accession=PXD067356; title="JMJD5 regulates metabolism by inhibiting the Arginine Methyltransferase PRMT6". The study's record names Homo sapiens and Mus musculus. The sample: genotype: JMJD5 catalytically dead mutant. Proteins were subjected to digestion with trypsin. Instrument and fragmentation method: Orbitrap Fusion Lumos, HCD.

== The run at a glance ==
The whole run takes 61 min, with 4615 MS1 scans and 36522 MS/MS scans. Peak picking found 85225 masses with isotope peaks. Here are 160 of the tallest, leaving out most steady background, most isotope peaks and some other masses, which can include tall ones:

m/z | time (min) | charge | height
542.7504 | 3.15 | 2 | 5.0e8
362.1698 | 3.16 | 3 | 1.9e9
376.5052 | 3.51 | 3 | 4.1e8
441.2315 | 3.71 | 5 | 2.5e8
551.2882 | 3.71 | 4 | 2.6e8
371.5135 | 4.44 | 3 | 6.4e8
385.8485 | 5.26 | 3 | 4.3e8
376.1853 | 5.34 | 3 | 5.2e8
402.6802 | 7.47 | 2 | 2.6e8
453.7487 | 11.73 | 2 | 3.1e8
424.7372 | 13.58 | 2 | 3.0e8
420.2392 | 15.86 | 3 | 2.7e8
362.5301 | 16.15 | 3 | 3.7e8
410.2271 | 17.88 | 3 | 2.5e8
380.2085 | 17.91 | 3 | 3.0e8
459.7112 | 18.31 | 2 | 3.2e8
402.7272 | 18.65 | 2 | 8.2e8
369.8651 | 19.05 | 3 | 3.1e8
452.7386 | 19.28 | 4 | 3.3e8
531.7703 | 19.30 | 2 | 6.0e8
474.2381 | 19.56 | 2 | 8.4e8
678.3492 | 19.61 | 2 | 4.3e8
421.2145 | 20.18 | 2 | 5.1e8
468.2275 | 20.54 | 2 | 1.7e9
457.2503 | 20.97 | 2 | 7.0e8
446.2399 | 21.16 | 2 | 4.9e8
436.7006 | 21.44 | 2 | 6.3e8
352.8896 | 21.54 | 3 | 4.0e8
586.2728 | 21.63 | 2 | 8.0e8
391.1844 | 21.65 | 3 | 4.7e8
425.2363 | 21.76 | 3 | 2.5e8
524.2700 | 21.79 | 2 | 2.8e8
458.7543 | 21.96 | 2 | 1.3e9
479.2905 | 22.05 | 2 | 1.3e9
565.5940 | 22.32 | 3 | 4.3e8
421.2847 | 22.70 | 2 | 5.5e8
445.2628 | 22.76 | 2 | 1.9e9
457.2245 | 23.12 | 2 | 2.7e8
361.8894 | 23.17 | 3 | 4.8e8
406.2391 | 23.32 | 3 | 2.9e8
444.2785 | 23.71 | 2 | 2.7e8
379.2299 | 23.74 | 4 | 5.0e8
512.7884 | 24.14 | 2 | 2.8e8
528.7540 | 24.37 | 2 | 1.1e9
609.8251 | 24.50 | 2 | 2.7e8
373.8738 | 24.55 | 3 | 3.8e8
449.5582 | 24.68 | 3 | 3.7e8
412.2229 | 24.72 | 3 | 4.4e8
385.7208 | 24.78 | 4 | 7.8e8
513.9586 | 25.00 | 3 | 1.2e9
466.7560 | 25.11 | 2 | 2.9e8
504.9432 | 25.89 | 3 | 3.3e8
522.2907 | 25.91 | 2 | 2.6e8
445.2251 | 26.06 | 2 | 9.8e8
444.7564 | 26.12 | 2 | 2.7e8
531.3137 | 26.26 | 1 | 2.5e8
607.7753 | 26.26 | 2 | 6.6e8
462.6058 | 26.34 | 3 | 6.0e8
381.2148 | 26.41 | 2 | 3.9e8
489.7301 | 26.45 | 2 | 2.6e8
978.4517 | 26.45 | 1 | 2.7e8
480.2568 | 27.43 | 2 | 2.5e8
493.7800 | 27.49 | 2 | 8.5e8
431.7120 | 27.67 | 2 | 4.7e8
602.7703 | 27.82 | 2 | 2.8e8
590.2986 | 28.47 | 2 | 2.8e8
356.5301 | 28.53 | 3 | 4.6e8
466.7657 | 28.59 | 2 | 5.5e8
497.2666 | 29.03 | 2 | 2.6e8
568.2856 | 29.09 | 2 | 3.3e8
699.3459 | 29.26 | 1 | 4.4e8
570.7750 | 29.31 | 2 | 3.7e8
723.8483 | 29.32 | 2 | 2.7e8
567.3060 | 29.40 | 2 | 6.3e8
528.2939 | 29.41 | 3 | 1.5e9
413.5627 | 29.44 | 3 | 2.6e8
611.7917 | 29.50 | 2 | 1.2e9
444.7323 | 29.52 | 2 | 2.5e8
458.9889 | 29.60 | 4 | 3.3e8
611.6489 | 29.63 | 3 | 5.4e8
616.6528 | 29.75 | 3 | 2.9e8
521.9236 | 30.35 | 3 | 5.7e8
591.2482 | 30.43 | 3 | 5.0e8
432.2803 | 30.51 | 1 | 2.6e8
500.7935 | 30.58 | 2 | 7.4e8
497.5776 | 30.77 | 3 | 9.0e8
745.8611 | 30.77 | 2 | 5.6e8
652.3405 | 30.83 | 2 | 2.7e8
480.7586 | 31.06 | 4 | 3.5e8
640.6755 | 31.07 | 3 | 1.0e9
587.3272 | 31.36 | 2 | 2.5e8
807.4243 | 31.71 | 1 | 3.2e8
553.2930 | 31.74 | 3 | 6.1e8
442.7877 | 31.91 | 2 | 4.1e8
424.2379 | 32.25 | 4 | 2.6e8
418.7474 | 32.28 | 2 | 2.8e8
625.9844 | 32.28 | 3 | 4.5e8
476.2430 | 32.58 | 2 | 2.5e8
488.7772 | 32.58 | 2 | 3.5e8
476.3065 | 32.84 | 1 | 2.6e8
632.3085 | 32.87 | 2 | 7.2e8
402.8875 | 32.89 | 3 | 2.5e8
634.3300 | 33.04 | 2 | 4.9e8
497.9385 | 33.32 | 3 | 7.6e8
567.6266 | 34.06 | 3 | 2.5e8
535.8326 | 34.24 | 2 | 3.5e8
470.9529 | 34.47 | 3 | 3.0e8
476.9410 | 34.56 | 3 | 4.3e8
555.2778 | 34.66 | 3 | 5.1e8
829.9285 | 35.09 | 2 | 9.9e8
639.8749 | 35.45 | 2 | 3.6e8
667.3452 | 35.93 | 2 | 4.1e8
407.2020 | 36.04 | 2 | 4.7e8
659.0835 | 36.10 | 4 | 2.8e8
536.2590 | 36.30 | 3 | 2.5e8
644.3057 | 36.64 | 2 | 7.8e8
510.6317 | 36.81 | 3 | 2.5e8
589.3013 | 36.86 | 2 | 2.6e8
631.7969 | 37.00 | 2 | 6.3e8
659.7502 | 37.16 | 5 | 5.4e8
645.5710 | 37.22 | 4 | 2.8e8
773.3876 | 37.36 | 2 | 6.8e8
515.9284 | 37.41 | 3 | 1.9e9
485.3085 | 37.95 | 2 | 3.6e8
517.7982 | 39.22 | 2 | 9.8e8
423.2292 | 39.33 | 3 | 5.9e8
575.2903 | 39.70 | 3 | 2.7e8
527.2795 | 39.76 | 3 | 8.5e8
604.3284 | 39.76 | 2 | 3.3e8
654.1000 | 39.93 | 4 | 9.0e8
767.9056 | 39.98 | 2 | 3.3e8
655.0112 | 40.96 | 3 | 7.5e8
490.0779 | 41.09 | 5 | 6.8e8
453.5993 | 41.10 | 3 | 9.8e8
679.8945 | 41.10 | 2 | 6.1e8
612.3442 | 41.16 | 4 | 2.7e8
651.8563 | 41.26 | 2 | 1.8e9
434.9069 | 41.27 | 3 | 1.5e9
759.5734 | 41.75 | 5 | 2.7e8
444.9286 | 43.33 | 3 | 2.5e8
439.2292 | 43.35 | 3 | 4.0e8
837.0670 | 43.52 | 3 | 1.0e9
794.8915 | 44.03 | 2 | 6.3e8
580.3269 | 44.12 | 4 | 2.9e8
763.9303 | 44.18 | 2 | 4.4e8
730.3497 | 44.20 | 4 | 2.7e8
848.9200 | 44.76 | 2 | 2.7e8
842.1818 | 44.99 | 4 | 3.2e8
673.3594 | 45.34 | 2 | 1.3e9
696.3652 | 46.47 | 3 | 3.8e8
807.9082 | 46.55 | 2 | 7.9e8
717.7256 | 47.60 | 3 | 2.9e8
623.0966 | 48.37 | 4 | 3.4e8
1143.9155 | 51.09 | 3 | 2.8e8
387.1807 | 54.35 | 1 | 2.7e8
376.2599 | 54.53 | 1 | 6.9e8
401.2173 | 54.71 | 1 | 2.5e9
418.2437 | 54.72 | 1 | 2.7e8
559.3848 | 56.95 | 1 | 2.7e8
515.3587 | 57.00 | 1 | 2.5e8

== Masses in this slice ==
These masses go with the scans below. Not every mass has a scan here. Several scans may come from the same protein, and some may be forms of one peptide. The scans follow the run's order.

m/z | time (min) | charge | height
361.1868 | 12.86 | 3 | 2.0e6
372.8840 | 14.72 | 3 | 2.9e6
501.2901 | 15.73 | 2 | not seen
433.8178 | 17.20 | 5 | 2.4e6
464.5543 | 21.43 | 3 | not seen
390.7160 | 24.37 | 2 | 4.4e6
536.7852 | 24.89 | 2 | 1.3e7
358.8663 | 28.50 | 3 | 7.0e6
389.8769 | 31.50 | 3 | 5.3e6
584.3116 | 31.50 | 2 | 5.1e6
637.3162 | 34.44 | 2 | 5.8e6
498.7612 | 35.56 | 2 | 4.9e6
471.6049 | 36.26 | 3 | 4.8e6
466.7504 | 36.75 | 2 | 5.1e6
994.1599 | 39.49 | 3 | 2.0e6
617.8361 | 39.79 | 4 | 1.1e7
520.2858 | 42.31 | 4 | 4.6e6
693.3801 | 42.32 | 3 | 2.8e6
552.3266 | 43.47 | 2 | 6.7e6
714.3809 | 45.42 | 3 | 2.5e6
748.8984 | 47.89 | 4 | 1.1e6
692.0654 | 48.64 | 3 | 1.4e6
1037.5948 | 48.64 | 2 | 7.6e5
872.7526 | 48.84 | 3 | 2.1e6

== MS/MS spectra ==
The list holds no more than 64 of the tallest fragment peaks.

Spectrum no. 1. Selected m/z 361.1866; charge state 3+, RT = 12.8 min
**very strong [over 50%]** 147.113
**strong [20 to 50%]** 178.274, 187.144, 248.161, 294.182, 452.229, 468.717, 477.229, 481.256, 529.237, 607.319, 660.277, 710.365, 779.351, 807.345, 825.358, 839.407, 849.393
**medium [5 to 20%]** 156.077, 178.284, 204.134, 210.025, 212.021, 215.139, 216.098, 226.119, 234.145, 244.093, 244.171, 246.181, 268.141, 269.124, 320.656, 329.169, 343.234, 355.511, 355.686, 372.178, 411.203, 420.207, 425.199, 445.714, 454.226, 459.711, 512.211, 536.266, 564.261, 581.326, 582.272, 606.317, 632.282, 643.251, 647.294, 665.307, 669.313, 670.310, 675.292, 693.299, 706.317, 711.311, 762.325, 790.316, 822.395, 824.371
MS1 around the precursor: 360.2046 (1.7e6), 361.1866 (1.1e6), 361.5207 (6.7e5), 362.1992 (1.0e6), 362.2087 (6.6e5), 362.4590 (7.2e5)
Ion assignments: 147.113 is y(1); 294.182 is y(2); 581.326 is y(4); 710.365 is y(5); 355.686 is y(5)++; 839.407 is y(6); 420.207 is y(6)++; 477.229 is y(7)++; 329.169 is b(5)++; 411.203 is y(6)-H2O++; 468.717 is y(7)-NH3++; 226.119 is b(2)-NH3; 320.656 is b(5)-NH3++; 459.711 is b(7)-NH3++; 355.511 is parent-NH3+++; 529.237 is internal NEER; 564.261 is internal ERMF
Suggested sequence: KNEERMFK (0.99)

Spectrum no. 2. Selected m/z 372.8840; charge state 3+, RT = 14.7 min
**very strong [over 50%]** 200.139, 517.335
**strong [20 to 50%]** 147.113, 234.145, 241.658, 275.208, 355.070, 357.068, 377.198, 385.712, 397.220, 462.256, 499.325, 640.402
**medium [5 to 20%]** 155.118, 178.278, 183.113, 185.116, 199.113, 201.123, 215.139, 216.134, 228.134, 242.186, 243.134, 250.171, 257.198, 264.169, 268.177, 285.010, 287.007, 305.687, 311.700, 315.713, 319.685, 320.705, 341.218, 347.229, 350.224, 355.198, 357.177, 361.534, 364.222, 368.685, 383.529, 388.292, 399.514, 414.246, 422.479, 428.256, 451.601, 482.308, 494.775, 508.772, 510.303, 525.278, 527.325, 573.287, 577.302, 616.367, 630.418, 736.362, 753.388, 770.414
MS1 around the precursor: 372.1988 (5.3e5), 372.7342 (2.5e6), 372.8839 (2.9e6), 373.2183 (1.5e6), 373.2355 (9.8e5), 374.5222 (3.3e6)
Ion assignments: 147.113 is y(1); 234.145 is y(2); 347.229 is y(3); 462.256 is y(4); 494.775 is y(8)++; 414.246 is b(3); 527.325 is b(4); 264.169 is b(4)++; 770.414 is b(6); 385.712 is b(6)++; 216.134 is y(2)-H2O; 573.287 is y(5)-NH3; 268.177 is b(2)-NH3; 397.220 is b(3)-NH3; 199.113 is b(3)-NH3++; 510.303 is b(4)-NH3; 319.685 is b(5)-NH3++; 753.388 is b(6)-NH3; 377.198 is b(6)-NH3++; 357.177 is internal IQD
Suggested sequence: KREIQDLSK (0.99)

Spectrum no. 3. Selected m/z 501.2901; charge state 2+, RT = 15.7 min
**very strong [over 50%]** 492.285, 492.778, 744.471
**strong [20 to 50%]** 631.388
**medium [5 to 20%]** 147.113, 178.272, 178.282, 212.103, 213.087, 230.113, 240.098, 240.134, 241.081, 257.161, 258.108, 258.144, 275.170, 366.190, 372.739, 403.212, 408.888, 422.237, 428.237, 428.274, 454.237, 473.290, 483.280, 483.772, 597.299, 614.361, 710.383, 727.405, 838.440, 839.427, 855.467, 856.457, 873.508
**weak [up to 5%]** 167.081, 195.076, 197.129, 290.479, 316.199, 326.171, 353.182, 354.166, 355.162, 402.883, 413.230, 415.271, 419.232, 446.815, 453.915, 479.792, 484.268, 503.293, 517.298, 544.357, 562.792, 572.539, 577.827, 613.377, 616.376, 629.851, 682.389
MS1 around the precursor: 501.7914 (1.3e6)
Ion assignments: 147.113 is y(1); 275.170 is y(2); 544.357 is y(4); 631.388 is y(5); 316.199 is y(5)++; 744.471 is y(6); 372.739 is y(6)++; 873.508 is y(7); 258.108 is b(2); 727.405 is b(6); 855.467 is b(7); 428.237 is b(7)++; 257.161 is y(2)-H2O; 258.144 is y(2)-NH3; 613.377 is y(5)-H2O; 614.361 is y(5)-NH3; 240.098 is b(2)-H2O; 241.081 is b(2)-NH3; 353.182 is b(3)-H2O; 354.166 is b(3)-NH3; 597.299 is b(5)-NH3; 710.383 is b(6)-NH3; 838.440 is b(7)-NH3; 419.232 is b(7)-H2O++; 230.113 is a(2); 492.285 is parent-H2O++; 492.778 is parent-NH3++
Suggested sequence: QEISRLQK (0.99)

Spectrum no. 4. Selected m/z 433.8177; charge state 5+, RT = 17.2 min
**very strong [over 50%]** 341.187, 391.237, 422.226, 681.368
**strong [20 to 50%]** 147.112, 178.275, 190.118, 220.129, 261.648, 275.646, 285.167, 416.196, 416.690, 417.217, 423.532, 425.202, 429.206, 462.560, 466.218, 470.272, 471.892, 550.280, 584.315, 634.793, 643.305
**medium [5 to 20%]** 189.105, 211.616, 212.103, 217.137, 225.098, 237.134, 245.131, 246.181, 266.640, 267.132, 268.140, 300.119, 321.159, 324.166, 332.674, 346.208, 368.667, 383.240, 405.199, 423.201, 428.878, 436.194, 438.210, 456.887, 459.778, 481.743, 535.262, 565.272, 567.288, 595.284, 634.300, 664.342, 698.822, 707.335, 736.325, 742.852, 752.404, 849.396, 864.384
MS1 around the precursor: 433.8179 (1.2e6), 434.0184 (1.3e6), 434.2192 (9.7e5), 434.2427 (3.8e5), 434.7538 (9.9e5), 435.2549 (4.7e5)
Ion assignments: 147.112 is y(1); 246.181 is y(2); 383.240 is y(3); 470.272 is y(4); 584.315 is y(5); 681.368 is y(6); 341.187 is y(6)++; 752.404 is y(7); 285.167 is b(2); 422.226 is b(3); 211.616 is b(3)++; 550.280 is b(4); 275.646 is b(4)++; 849.396 is b(7); 425.202 is b(7)++; 481.743 is b(8)++; 643.305 is b(11)++; 429.206 is b(11)+++; 707.335 is b(12)++; 471.892 is b(12)+++; 742.852 is b(13)++; 567.288 is y(5)-NH3; 664.342 is y(6)-NH3; 332.674 is y(6)-NH3++; 268.140 is b(2)-NH3; 405.199 is b(3)-NH3; 266.640 is b(4)-H2O++; 267.132 is b(4)-NH3++; 416.196 is b(7)-H2O++; 416.690 is b(7)-NH3++; 634.300 is b(11)-H2O++; 634.793 is b(11)-NH3++; 698.822 is b(12)-NH3++; 212.103 is internal PN; 225.098 is internal SH; 237.134 is internal HV; 300.119 is internal PSD; 324.166 is internal SHV; 436.194 is internal PNSH; 438.210 is internal NSHV; 535.262 is internal PNSHV
Suggested sequence: QRHQPSDLHADQAPNSHVK (0.99)

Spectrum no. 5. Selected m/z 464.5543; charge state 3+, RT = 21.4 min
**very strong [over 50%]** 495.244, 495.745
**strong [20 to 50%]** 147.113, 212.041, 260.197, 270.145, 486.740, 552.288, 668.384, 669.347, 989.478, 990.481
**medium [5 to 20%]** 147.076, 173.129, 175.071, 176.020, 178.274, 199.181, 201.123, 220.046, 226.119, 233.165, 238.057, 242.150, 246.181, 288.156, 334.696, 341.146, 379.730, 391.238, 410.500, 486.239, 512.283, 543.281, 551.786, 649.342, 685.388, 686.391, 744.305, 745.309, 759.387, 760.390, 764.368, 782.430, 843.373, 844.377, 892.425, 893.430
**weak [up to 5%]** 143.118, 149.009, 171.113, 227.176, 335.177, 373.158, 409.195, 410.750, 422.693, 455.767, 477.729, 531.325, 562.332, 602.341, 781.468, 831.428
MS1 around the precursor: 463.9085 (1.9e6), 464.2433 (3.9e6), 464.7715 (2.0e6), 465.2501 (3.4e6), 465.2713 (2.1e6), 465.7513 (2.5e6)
Ion assignments: nothing assigned
Suggested sequence: unknown

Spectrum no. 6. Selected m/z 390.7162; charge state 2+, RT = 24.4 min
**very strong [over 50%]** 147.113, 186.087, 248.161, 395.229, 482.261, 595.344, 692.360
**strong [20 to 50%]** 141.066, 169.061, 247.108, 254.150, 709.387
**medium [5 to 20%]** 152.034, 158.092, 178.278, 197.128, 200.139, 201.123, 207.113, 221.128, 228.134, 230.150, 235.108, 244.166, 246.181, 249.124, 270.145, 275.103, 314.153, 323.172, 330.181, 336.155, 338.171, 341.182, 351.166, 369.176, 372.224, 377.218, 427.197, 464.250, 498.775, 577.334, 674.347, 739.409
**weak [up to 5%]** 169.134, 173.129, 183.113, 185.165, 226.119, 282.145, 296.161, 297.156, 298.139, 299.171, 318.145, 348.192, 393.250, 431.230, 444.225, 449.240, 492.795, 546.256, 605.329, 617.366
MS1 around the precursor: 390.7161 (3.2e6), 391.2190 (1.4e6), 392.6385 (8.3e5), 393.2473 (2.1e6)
Ion assignments: 147.113 is y(1); 248.161 is y(2); 395.229 is y(3); 482.261 is y(4); 595.344 is y(5); 709.387 is y(6); 186.087 is b(2); 299.171 is b(3); 230.150 is y(2)-H2O; 377.218 is y(3)-H2O; 464.250 is y(4)-H2O; 577.334 is y(5)-H2O; 692.360 is y(6)-NH3; 169.061 is b(2)-NH3; 282.145 is b(3)-NH3; 369.176 is b(4)-NH3; 158.092 is a(2); 173.129 is internal LS-CO; 183.113 is internal LS-H2O; 200.139 is internal NL-CO; 201.123 is internal LS; 207.113 is internal SF-CO; 221.128 is internal FT-CO; 228.134 is internal NL; 235.108 is internal SF; 249.124 is internal FT; 318.145 is internal SFT-H2O; 330.181 is internal LSF-H2O; 336.155 is internal SFT; 348.192 is internal LSF; 449.240 is internal LSFT
Suggested sequence: ANLSFTK (0.99)

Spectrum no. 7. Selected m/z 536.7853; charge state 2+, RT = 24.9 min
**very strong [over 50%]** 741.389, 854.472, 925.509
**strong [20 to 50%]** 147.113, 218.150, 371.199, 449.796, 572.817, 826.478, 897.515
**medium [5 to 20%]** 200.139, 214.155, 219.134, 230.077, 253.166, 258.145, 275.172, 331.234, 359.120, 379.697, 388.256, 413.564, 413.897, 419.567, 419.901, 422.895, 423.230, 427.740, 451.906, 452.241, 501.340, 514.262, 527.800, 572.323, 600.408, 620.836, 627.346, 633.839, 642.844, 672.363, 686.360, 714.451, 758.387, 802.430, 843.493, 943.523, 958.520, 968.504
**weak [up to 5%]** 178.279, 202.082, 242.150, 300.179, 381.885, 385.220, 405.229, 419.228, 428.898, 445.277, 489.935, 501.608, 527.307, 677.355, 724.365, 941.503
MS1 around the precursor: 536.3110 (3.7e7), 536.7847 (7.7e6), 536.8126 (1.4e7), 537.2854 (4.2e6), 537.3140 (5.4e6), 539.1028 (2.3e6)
Ion assignments: 147.113 is y(1); 275.172 is y(2); 388.256 is y(3); 501.340 is y(4); 600.408 is y(5); 714.451 is y(6); 843.493 is y(7); 958.520 is y(8); 230.077 is b(2); 359.120 is b(3); 258.145 is y(2)-NH3; 941.503 is y(8)-NH3; 202.082 is a(2)
Suggested sequence: NDENVILQK (0.99)

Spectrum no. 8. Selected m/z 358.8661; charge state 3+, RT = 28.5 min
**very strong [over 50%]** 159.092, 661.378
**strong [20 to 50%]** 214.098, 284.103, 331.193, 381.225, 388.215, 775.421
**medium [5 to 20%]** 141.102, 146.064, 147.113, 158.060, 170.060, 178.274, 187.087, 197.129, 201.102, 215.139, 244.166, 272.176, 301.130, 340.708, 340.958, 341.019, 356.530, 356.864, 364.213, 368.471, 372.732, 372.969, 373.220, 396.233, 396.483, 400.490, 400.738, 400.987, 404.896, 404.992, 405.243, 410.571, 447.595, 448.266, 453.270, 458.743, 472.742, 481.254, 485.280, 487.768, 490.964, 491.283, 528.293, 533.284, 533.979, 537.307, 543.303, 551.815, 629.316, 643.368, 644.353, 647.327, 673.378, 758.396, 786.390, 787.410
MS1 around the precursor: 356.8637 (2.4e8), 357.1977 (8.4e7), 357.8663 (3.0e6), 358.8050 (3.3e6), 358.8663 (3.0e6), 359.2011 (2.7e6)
Ion assignments: 147.113 is y(1); 661.378 is y(5); 331.193 is y(5)++; 775.421 is y(6); 388.215 is y(6)++; 481.254 is y(7)++; 644.353 is y(5)-NH3; 758.396 is y(6)-NH3; 472.742 is y(7)-NH3++; 272.176 is a(2); 159.092 is immonium W
Suggested sequence: LWNPRNFK (0.99)

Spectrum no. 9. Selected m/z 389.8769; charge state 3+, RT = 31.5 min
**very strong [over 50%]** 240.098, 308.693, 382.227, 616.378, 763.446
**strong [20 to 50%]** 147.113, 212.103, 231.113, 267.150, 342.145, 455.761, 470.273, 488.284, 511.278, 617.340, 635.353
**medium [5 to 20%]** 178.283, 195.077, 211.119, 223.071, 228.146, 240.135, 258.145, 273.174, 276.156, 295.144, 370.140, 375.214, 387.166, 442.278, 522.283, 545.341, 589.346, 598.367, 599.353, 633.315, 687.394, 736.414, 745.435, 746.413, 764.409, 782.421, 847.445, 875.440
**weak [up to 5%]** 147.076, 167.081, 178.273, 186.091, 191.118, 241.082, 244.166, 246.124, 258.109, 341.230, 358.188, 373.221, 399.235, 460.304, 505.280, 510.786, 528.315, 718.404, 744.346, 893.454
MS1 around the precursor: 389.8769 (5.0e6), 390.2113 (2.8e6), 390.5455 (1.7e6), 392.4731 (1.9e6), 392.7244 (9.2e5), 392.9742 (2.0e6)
Ion assignments: 147.113 is y(1); 276.156 is y(2); 545.341 is y(4); 273.174 is y(4)++; 616.378 is y(5); 308.693 is y(5)++; 763.446 is y(6); 382.227 is y(6)++; 455.761 is y(7)++; 258.109 is b(2); 258.145 is y(2)-H2O; 528.315 is y(4)-NH3; 598.367 is y(5)-H2O; 599.353 is y(5)-NH3; 745.435 is y(6)-H2O; 746.413 is y(6)-NH3; 373.221 is y(6)-H2O++; 510.786 is y(8)-H2O++; 511.278 is y(8)-NH3++; 240.098 is b(2)-H2O; 241.082 is b(2)-NH3; 387.166 is b(3)-H2O; 875.440 is b(7)-NH3; 228.146 is internal AR; 267.150 is internal FF-CO; 295.144 is internal FF; 341.230 is internal ARL; 375.214 is internal FAR; 399.235 is internal RLE; 470.273 is internal ARLE; 522.283 is internal FFAR
Suggested sequence: EQFFARLEK (0.99)

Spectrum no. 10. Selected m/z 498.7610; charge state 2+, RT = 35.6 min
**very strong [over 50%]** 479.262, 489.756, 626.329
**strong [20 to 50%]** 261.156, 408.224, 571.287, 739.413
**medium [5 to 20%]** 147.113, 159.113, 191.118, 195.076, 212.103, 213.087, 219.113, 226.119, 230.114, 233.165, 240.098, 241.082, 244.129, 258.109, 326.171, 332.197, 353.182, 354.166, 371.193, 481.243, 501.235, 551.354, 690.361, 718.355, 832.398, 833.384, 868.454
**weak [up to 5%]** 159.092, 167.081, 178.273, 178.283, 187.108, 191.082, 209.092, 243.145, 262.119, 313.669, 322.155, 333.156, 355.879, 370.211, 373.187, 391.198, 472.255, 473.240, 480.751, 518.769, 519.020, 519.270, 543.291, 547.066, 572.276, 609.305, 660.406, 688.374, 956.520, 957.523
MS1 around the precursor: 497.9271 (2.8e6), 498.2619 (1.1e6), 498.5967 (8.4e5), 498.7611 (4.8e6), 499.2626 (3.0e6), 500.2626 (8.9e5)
Ion assignments: 147.113 is y(1); 261.156 is y(2); 408.224 is y(3); 479.262 is y(4); 626.329 is y(5); 313.669 is y(5)++; 739.413 is y(6); 370.211 is y(6)++; 868.454 is y(7); 258.109 is b(2); 371.193 is b(3); 243.145 is y(2)-H2O; 244.129 is y(2)-NH3; 391.198 is y(3)-NH3; 609.305 is y(5)-NH3; 240.098 is b(2)-H2O; 241.082 is b(2)-NH3; 353.182 is b(3)-H2O; 354.166 is b(3)-NH3; 501.235 is b(4)-NH3; 571.287 is b(5)-H2O; 572.276 is b(5)-NH3; 718.355 is b(6)-H2O; 832.398 is b(7)-H2O; 833.384 is b(7)-NH3; 230.114 is a(2); 489.756 is parent-H2O++; 191.118 is internal FA-CO; 219.113 is internal FA; 262.119 is internal FN; 332.197 is internal LFA; 333.156 is internal AFN
Suggested sequence: QELFAFNK (0.99)

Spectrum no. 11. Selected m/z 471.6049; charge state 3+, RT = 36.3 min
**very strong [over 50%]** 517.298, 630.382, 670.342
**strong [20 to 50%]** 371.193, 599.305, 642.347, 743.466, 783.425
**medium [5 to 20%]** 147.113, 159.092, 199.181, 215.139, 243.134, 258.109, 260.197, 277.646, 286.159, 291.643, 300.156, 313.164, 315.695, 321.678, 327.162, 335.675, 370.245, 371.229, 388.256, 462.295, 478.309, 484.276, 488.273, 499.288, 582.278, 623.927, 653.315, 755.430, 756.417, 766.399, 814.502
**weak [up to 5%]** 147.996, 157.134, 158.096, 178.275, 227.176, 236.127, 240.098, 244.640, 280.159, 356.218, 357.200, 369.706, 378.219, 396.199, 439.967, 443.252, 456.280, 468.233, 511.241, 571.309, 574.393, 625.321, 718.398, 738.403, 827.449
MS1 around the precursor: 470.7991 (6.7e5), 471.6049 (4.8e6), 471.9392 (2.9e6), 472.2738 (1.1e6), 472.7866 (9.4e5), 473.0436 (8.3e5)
Ion assignments: 147.113 is y(1); 260.197 is y(2); 388.256 is y(3); 517.298 is y(4); 630.382 is y(5); 315.695 is y(5)++; 743.466 is y(6); 814.502 is y(7); 236.127 is b(4)++; 599.305 is b(5); 300.156 is b(5)++; 670.342 is b(6); 335.675 is b(6)++; 783.425 is b(7); 370.245 is y(3)-H2O; 371.229 is y(3)-NH3; 499.288 is y(4)-H2O; 582.278 is b(5)-NH3; 291.643 is b(5)-NH3++; 653.315 is b(6)-NH3; 327.162 is b(6)-NH3++; 766.399 is b(7)-NH3; 571.309 is a(5); 642.347 is a(6); 755.430 is a(7); 199.181 is internal LI-CO; 215.139 is internal IE-CO; 227.176 is internal LI; 240.098 is internal EQ-H2O; 243.134 is internal IE; 258.109 is internal EQ; 356.218 is internal LIE; 371.193 is internal IEQ; 484.276 is internal LIEQ; 159.092 is immonium W
Suggested sequence: WRGAQALIEQIK (0.99)

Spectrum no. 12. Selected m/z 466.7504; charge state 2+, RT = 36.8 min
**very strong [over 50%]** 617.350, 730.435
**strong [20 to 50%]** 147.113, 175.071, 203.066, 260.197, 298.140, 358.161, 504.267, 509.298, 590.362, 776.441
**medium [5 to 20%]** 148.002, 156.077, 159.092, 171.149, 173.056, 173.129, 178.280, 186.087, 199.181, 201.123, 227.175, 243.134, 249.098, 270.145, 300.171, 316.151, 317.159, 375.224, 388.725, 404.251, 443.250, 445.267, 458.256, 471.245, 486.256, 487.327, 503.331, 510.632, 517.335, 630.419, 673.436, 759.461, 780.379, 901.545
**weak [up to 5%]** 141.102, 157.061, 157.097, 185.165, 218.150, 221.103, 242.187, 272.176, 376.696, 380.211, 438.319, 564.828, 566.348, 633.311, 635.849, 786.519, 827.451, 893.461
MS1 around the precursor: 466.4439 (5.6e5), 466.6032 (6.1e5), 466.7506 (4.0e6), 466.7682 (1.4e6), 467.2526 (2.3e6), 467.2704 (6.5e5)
Ion assignments: 147.113 is y(1); 260.197 is y(2); 375.224 is y(3); 504.267 is y(4); 617.350 is y(5); 730.435 is y(6); 203.066 is b(2); 316.151 is b(3); 242.187 is y(2)-H2O; 486.256 is y(4)-H2O; 300.171 is y(5)-H2O++; 298.140 is b(3)-H2O; 175.071 is a(2); 173.129 is internal SL-CO; 199.181 is internal LL-CO; 201.123 is internal SL; 227.175 is internal LL; 243.134 is internal LE; 358.161 is internal LED; 443.250 is internal SLLE; 471.245 is internal LLED
Suggested sequence: DSLLEDIK (0.99)

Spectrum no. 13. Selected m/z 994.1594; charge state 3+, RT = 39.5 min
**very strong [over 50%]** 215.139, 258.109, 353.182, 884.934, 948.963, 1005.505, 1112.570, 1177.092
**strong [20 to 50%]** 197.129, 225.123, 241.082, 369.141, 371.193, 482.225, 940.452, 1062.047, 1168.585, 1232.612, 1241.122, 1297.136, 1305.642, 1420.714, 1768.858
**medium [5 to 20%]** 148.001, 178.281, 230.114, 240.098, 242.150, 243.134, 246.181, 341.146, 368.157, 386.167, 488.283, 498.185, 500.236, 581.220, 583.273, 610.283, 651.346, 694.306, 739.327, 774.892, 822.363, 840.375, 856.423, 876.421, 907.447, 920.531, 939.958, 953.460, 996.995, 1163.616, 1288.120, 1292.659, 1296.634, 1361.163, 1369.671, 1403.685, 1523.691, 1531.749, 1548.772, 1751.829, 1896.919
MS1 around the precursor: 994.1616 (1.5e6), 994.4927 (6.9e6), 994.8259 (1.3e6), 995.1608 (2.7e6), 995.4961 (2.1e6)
Ion assignments: 246.181 is y(2); 488.283 is y(4); 651.346 is y(5); 920.531 is y(7); 1163.616 is y(9); 1292.659 is y(10); 1420.714 is y(11); 1548.772 is y(12); 774.892 is y(12)++; 856.423 is y(13)++; 1768.858 is y(14); 884.934 is y(14)++; 1896.919 is y(15); 948.963 is y(15)++; 1005.505 is y(16)++; 1062.047 is y(17)++; 1112.570 is y(18)++; 1177.092 is y(19)++; 1241.122 is y(20)++; 1305.642 is y(21)++; 1369.671 is y(22)++; 243.134 is b(2); 371.193 is b(3); 500.236 is b(4); 1403.685 is y(11)-NH3; 1531.749 is y(12)-NH3; 1751.829 is y(14)-NH3; 876.421 is y(14)-NH3++; 939.958 is y(15)-H2O++; 940.452 is y(15)-NH3++; 996.995 is y(16)-NH3++; 1168.585 is y(19)-NH3++; 1232.612 is y(20)-NH3++; 1296.634 is y(21)-H2O++; 1297.136 is y(21)-NH3++; 1361.163 is y(22)-NH3++; 225.123 is b(2)-H2O; 353.182 is b(3)-H2O; 482.225 is b(4)-H2O; 610.283 is b(5)-H2O; 739.327 is b(6)-H2O; 840.375 is b(7)-H2O; 953.460 is b(8)-H2O; 215.139 is a(2); 230.114 is internal QE-CO; 240.098 is internal QE-H2O; 242.150 is internal IQ; 258.109 is internal QE; 368.157 is internal QEQ-H2O; 386.167 is internal QEQ
Suggested sequence: EIQEQETLLQGYQQENERLYNQVK (0.99)

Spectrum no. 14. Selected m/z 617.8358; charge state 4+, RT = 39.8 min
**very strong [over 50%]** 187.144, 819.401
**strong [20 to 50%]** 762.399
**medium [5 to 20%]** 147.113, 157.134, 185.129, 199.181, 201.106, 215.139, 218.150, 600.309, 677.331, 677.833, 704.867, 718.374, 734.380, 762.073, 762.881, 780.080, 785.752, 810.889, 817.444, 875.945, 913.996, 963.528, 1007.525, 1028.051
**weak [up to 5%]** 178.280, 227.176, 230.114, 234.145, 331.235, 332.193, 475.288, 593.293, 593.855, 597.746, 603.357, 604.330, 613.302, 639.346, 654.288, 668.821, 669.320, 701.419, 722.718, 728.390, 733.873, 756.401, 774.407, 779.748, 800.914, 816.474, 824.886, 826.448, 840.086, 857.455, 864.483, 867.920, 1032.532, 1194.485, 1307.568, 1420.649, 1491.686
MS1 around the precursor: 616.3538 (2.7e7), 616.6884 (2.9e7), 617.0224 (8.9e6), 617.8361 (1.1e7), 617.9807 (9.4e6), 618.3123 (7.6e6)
Ion assignments: 147.113 is y(1); 234.145 is y(2); 475.288 is y(4); 604.330 is y(5); 718.374 is y(6); 817.444 is y(7); 1032.532 is y(9); 800.914 is y(13)++; 857.455 is y(14)++; 913.996 is y(15)++; 963.528 is y(16)++; 1028.051 is y(17)++; 728.390 is y(18)+++; 762.073 is y(19)+++; 785.752 is y(20)+++; 185.129 is b(2); 826.448 is b(14)++; 157.134 is a(2)
Suggested sequence: IATQEVLIRHFQSQVNELQSK (0.99)

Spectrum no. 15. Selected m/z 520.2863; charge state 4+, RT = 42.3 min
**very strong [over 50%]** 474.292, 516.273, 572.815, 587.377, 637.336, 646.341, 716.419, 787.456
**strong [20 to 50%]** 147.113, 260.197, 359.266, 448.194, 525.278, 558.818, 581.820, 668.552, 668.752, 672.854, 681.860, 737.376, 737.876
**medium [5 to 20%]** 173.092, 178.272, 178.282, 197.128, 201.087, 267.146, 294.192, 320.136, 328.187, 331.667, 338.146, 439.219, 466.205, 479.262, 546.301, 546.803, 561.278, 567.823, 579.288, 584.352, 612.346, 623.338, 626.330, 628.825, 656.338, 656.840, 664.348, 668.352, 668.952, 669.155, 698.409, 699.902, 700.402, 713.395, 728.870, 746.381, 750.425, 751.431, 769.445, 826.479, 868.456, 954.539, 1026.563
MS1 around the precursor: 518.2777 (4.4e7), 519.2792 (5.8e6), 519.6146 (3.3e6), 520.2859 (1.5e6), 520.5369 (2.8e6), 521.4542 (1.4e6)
Ion assignments: 147.113 is y(1); 260.197 is y(2); 359.266 is y(3); 474.292 is y(4); 587.377 is y(5); 294.192 is y(5)++; 716.419 is y(6); 787.456 is y(7); 699.902 is y(12)++; 750.425 is y(13)++; 201.087 is b(2); 338.146 is b(3); 466.205 is b(4); 579.288 is b(5); 525.278 is b(9)++; 581.820 is b(10)++; 646.341 is b(11)++; 681.860 is b(12)++; 746.381 is b(13)++; 698.409 is y(6)-H2O; 769.445 is y(7)-H2O; 320.136 is b(3)-H2O; 448.194 is b(4)-H2O; 561.278 is b(5)-H2O; 331.667 is b(6)-H2O++; 516.273 is b(9)-H2O++; 572.815 is b(10)-H2O++; 637.336 is b(11)-H2O++; 672.854 is b(12)-H2O++; 737.376 is b(13)-H2O++; 173.092 is a(2); 328.187 is internal IDV; 700.402 is y(12)++ isotope; 737.876 is b(13)-H2O++ isotope
Suggested sequence: EAHQITVRNLEAEIDVLK (0.99)

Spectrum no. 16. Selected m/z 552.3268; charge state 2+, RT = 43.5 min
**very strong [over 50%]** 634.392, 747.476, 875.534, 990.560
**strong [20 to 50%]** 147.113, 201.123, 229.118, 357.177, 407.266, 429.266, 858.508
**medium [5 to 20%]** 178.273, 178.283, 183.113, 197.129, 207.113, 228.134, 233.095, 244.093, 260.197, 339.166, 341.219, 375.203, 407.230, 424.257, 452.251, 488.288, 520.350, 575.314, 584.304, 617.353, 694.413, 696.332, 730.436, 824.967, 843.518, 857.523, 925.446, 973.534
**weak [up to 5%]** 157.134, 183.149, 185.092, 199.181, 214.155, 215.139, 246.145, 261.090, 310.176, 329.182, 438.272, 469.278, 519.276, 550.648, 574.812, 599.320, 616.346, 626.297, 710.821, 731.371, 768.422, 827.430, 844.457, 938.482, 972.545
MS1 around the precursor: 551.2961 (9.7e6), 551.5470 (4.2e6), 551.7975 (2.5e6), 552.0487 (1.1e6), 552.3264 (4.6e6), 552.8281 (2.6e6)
Ion assignments: 147.113 is y(1); 260.197 is y(2); 407.266 is y(3); 520.350 is y(4); 634.392 is y(5); 747.476 is y(6); 875.534 is y(7); 438.272 is y(7)++; 990.560 is y(8); 229.118 is b(2); 357.177 is b(3); 584.304 is b(5); 844.457 is b(7); 858.508 is y(7)-NH3; 972.545 is y(8)-H2O; 973.534 is y(8)-NH3; 339.166 is b(3)-H2O; 452.251 is b(4)-H2O; 827.430 is b(7)-NH3; 201.123 is a(2); 329.182 is a(3); 228.134 is internal IN; 244.093 is internal DQ; 341.219 is internal INL; 375.203 is internal NLF; 469.278 is internal QINL; 488.288 is internal INLF
Suggested sequence: LDQINLFLK (0.99)

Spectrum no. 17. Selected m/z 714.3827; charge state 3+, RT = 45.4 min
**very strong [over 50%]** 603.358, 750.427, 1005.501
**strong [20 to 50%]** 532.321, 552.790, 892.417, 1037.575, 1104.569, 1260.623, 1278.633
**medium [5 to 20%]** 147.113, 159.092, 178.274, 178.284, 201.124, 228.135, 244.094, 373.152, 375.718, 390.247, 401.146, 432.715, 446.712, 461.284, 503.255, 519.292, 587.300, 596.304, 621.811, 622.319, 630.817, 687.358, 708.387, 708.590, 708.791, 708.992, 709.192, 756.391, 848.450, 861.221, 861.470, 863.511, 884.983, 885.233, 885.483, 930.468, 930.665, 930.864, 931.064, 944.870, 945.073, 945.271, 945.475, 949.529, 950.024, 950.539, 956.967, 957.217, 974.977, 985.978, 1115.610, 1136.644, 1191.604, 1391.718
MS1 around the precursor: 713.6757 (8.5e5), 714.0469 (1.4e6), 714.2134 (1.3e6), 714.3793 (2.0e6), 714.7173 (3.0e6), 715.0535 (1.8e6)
Ion assignments: 147.113 is y(1); 390.247 is y(3); 461.284 is y(4); 532.321 is y(5); 603.358 is y(6); 750.427 is y(7); 375.718 is y(7)++; 863.511 is y(8); 950.539 is y(9); 1037.575 is y(10); 519.292 is y(10)++; 1136.644 is y(11); 949.529 is y(17)++; 244.094 is b(2); 892.417 is b(7); 446.712 is b(7)++; 1005.501 is b(8); 503.255 is b(8)++; 1104.569 is b(9); 552.790 is b(9)++; 1191.604 is b(10); 596.304 is b(10)++; 1278.633 is b(11); 1391.718 is b(12); 587.300 is b(10)-H2O++; 1260.623 is b(11)-H2O; 630.817 is b(11)-H2O++; 687.358 is b(12)-H2O++; 708.387 is parent-H2O+++; 201.124 is internal SI; 950.024 is y(17)++ isotope
Suggested sequence: DQYSRELLVSSIFAAASRK (0.99)

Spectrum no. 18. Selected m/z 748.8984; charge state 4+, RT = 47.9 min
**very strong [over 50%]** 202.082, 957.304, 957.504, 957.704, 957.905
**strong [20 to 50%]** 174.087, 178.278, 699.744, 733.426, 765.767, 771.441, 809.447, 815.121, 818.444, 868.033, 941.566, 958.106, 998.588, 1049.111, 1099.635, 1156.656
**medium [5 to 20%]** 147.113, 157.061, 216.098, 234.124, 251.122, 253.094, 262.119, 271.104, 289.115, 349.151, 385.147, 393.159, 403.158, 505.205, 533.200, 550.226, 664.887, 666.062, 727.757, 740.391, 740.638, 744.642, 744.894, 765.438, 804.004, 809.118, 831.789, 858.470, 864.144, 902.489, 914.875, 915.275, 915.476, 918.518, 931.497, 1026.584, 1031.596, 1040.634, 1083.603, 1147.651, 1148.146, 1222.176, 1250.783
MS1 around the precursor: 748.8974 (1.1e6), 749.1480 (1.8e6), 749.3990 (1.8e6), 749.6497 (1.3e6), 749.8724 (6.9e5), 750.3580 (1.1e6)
Ion assignments: 147.113 is y(1); 1250.783 is y(11); 804.004 is y(14)++; 868.033 is y(15)++; 941.566 is y(16)++; 998.588 is y(17)++; 666.062 is y(17)+++; 1049.111 is y(18)++; 699.744 is y(18)+++; 1099.635 is y(19)++; 733.426 is y(19)+++; 1156.656 is y(20)++; 771.441 is y(20)+++; 1222.176 is y(21)++; 815.121 is y(21)+++; 864.144 is y(22)+++; 202.082 is b(2); 289.115 is b(3); 403.158 is b(4); 550.226 is b(5); 1147.651 is y(20)-H2O++; 1148.146 is y(20)-NH3++; 271.104 is b(3)-H2O; 385.147 is b(4)-H2O; 533.200 is b(5)-NH3; 174.087 is a(2); 744.642 is parent-NH3++++; 216.098 is internal NT; 234.124 is internal NF-CO; 262.119 is internal NF; 349.151 is internal SNF; 393.159 is internal NFM; 744.894 is parent-NH3++++ isotope
Suggested sequence: NSSNFMNTTNFQSLRPLPSIRILVDK (0.99)

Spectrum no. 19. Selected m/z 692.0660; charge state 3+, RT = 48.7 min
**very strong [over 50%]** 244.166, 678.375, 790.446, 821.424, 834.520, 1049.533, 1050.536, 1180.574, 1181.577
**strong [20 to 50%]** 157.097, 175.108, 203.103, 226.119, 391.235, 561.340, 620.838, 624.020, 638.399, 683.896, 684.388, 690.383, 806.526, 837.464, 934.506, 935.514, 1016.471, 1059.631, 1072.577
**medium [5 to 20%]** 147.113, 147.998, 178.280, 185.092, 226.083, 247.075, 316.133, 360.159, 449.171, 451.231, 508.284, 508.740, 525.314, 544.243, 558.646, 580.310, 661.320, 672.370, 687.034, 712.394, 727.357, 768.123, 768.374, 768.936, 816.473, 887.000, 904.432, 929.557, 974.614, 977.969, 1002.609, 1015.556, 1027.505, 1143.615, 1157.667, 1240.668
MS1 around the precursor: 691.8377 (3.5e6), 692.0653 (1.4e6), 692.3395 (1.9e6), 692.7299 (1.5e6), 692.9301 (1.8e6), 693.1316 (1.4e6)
Ion assignments: 147.113 is y(1); 580.310 is y(5); 790.446 is y(7); 1015.556 is y(9); 508.284 is y(9)++; 1072.577 is y(10); 1143.615 is y(11); 1240.668 is y(12); 620.838 is y(12)++; 185.092 is b(2); 525.314 is b(5); 638.399 is b(6); 834.520 is b(8); 1002.609 is b(10); 1059.631 is b(11); 157.097 is a(2); 806.526 is a(8); 974.614 is a(10); 226.119 is internal PAG; 451.231 is internal PAGPQ
Suggested sequence: (ac)-AAARLLPVPAGPQPLSFQAK (0.99)
Further peaks fit a co-eluting peptide: TTMDLMEGIFPK [z=2] - 203.103 is b(2); 244.166 is y(2); 391.235 is y(3); 449.171 is b(4); 561.340 is y(5); 690.383 is y(6); 821.424 is y(7); 934.506 is y(8); 1049.533 is y(9); 1180.574 is y(10)

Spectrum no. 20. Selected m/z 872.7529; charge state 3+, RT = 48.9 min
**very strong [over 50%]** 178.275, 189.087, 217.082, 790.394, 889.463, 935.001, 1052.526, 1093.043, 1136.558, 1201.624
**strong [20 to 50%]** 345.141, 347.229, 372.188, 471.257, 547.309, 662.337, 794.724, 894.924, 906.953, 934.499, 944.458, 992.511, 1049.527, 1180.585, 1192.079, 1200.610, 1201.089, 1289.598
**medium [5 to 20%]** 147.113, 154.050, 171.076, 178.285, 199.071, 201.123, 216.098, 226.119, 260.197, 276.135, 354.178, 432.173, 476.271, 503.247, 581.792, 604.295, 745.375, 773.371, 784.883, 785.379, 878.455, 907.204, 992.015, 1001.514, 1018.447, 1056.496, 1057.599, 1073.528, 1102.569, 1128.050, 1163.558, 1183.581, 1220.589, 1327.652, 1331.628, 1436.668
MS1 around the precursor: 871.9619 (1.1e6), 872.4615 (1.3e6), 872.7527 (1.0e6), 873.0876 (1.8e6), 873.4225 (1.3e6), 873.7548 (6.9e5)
Ion assignments: 147.113 is y(1); 260.197 is y(2); 347.229 is y(3); 476.271 is y(4); 547.309 is y(5); 662.337 is y(6); 790.394 is y(7); 889.463 is y(8); 1052.526 is y(9); 1180.585 is y(10); 1327.652 is y(11); 934.499 is y(16)++; 992.015 is y(17)++; 1049.527 is y(18)++; 1093.043 is y(19)++; 1136.558 is y(20)++; 217.082 is b(2); 345.141 is b(3); 432.173 is b(4); 1018.447 is b(9); 1289.598 is b(12); 1436.668 is b(13); 773.371 is y(7)-NH3; 1163.558 is y(10)-NH3; 581.792 is y(10)-H2O++; 1128.050 is y(20)-NH3++; 1192.079 is y(21)-NH3++; 199.071 is b(2)-H2O; 189.087 is a(2); 201.123 is internal SL; 216.098 is internal QS; 276.135 is internal FQ; 935.001 is y(16)++ isotope; 992.511 is y(17)++ isotope
Suggested sequence: SEQSSDDLRTGLFQYVQDAESLK (0.99)

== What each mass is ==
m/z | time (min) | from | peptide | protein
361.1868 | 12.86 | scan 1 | KNEERMFK | CEP162
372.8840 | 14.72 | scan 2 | KREIQDLSK | CEP162
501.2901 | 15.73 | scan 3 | QEISRLQK | CEP162
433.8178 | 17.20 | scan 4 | QRHQPSDLHADQAPNSHVK | VPS13B
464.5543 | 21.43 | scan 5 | unassigned | -
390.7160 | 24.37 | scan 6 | ANLSFTK | VPS13B
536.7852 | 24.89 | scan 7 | NDENVILQK | CEP162
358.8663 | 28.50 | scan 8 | LWNPRNFK | USP39
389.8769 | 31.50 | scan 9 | EQFFARLEK | CEP162
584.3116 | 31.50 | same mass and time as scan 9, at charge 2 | EQFFARLEK | CEP162
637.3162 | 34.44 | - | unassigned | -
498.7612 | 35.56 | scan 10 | QELFAFNK | LLGL1
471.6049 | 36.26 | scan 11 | WRGAQALIEQIK | CEP162
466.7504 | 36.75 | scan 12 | DSLLEDIK | CEP162
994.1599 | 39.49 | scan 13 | EIQEQETLLQGYQQENERLYNQVK | CEP162
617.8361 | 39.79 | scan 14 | IATQEVLIRHFQSQVNELQSK | CEP162
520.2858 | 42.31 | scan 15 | EAHQITVRNLEAEIDVLK | CEP162
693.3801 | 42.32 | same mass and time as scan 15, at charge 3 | EAHQITVRNLEAEIDVLK | CEP162
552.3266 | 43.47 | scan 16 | LDQINLFLK | VPS13B
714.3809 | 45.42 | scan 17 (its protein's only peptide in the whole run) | DQYSRELLVSSIFAAASRK | ARHGAP21 (rests on one peptide)
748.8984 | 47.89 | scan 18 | NSSNFMNTTNFQSLRPLPSIRILVDK | VPS13B
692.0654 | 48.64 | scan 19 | (ac)-AAARLLPVPAGPQPLSFQAK | ZNF250
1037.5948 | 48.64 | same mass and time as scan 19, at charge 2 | (ac)-AAARLLPVPAGPQPLSFQAK | ZNF250
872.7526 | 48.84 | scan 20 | SEQSSDDLRTGLFQYVQDAESLK | VPS13B

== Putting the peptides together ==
- Scans 1, 2, 3, 7, 9, 11, 12, 13, 14 and 15: 10 peptides of Centrosomal protein of 162 kDa (CEP162, Q5TB80). These scans cover residues 132-140, 409-417, 626-637, 709-732, 740-747, 799-806, 853-860, 1036-1053, 1098-1106 and 1253-1273 of its 1403 residues.
- Scans 4, 6, 16, 18 and 20: 5 peptides of Intermembrane lipid transfer protein VPS13B (VPS13B, Q7Z7G8). These scans cover residues 672-697, 2053-2068, 2295-2317 and 3836-3854 of its 4022 residues.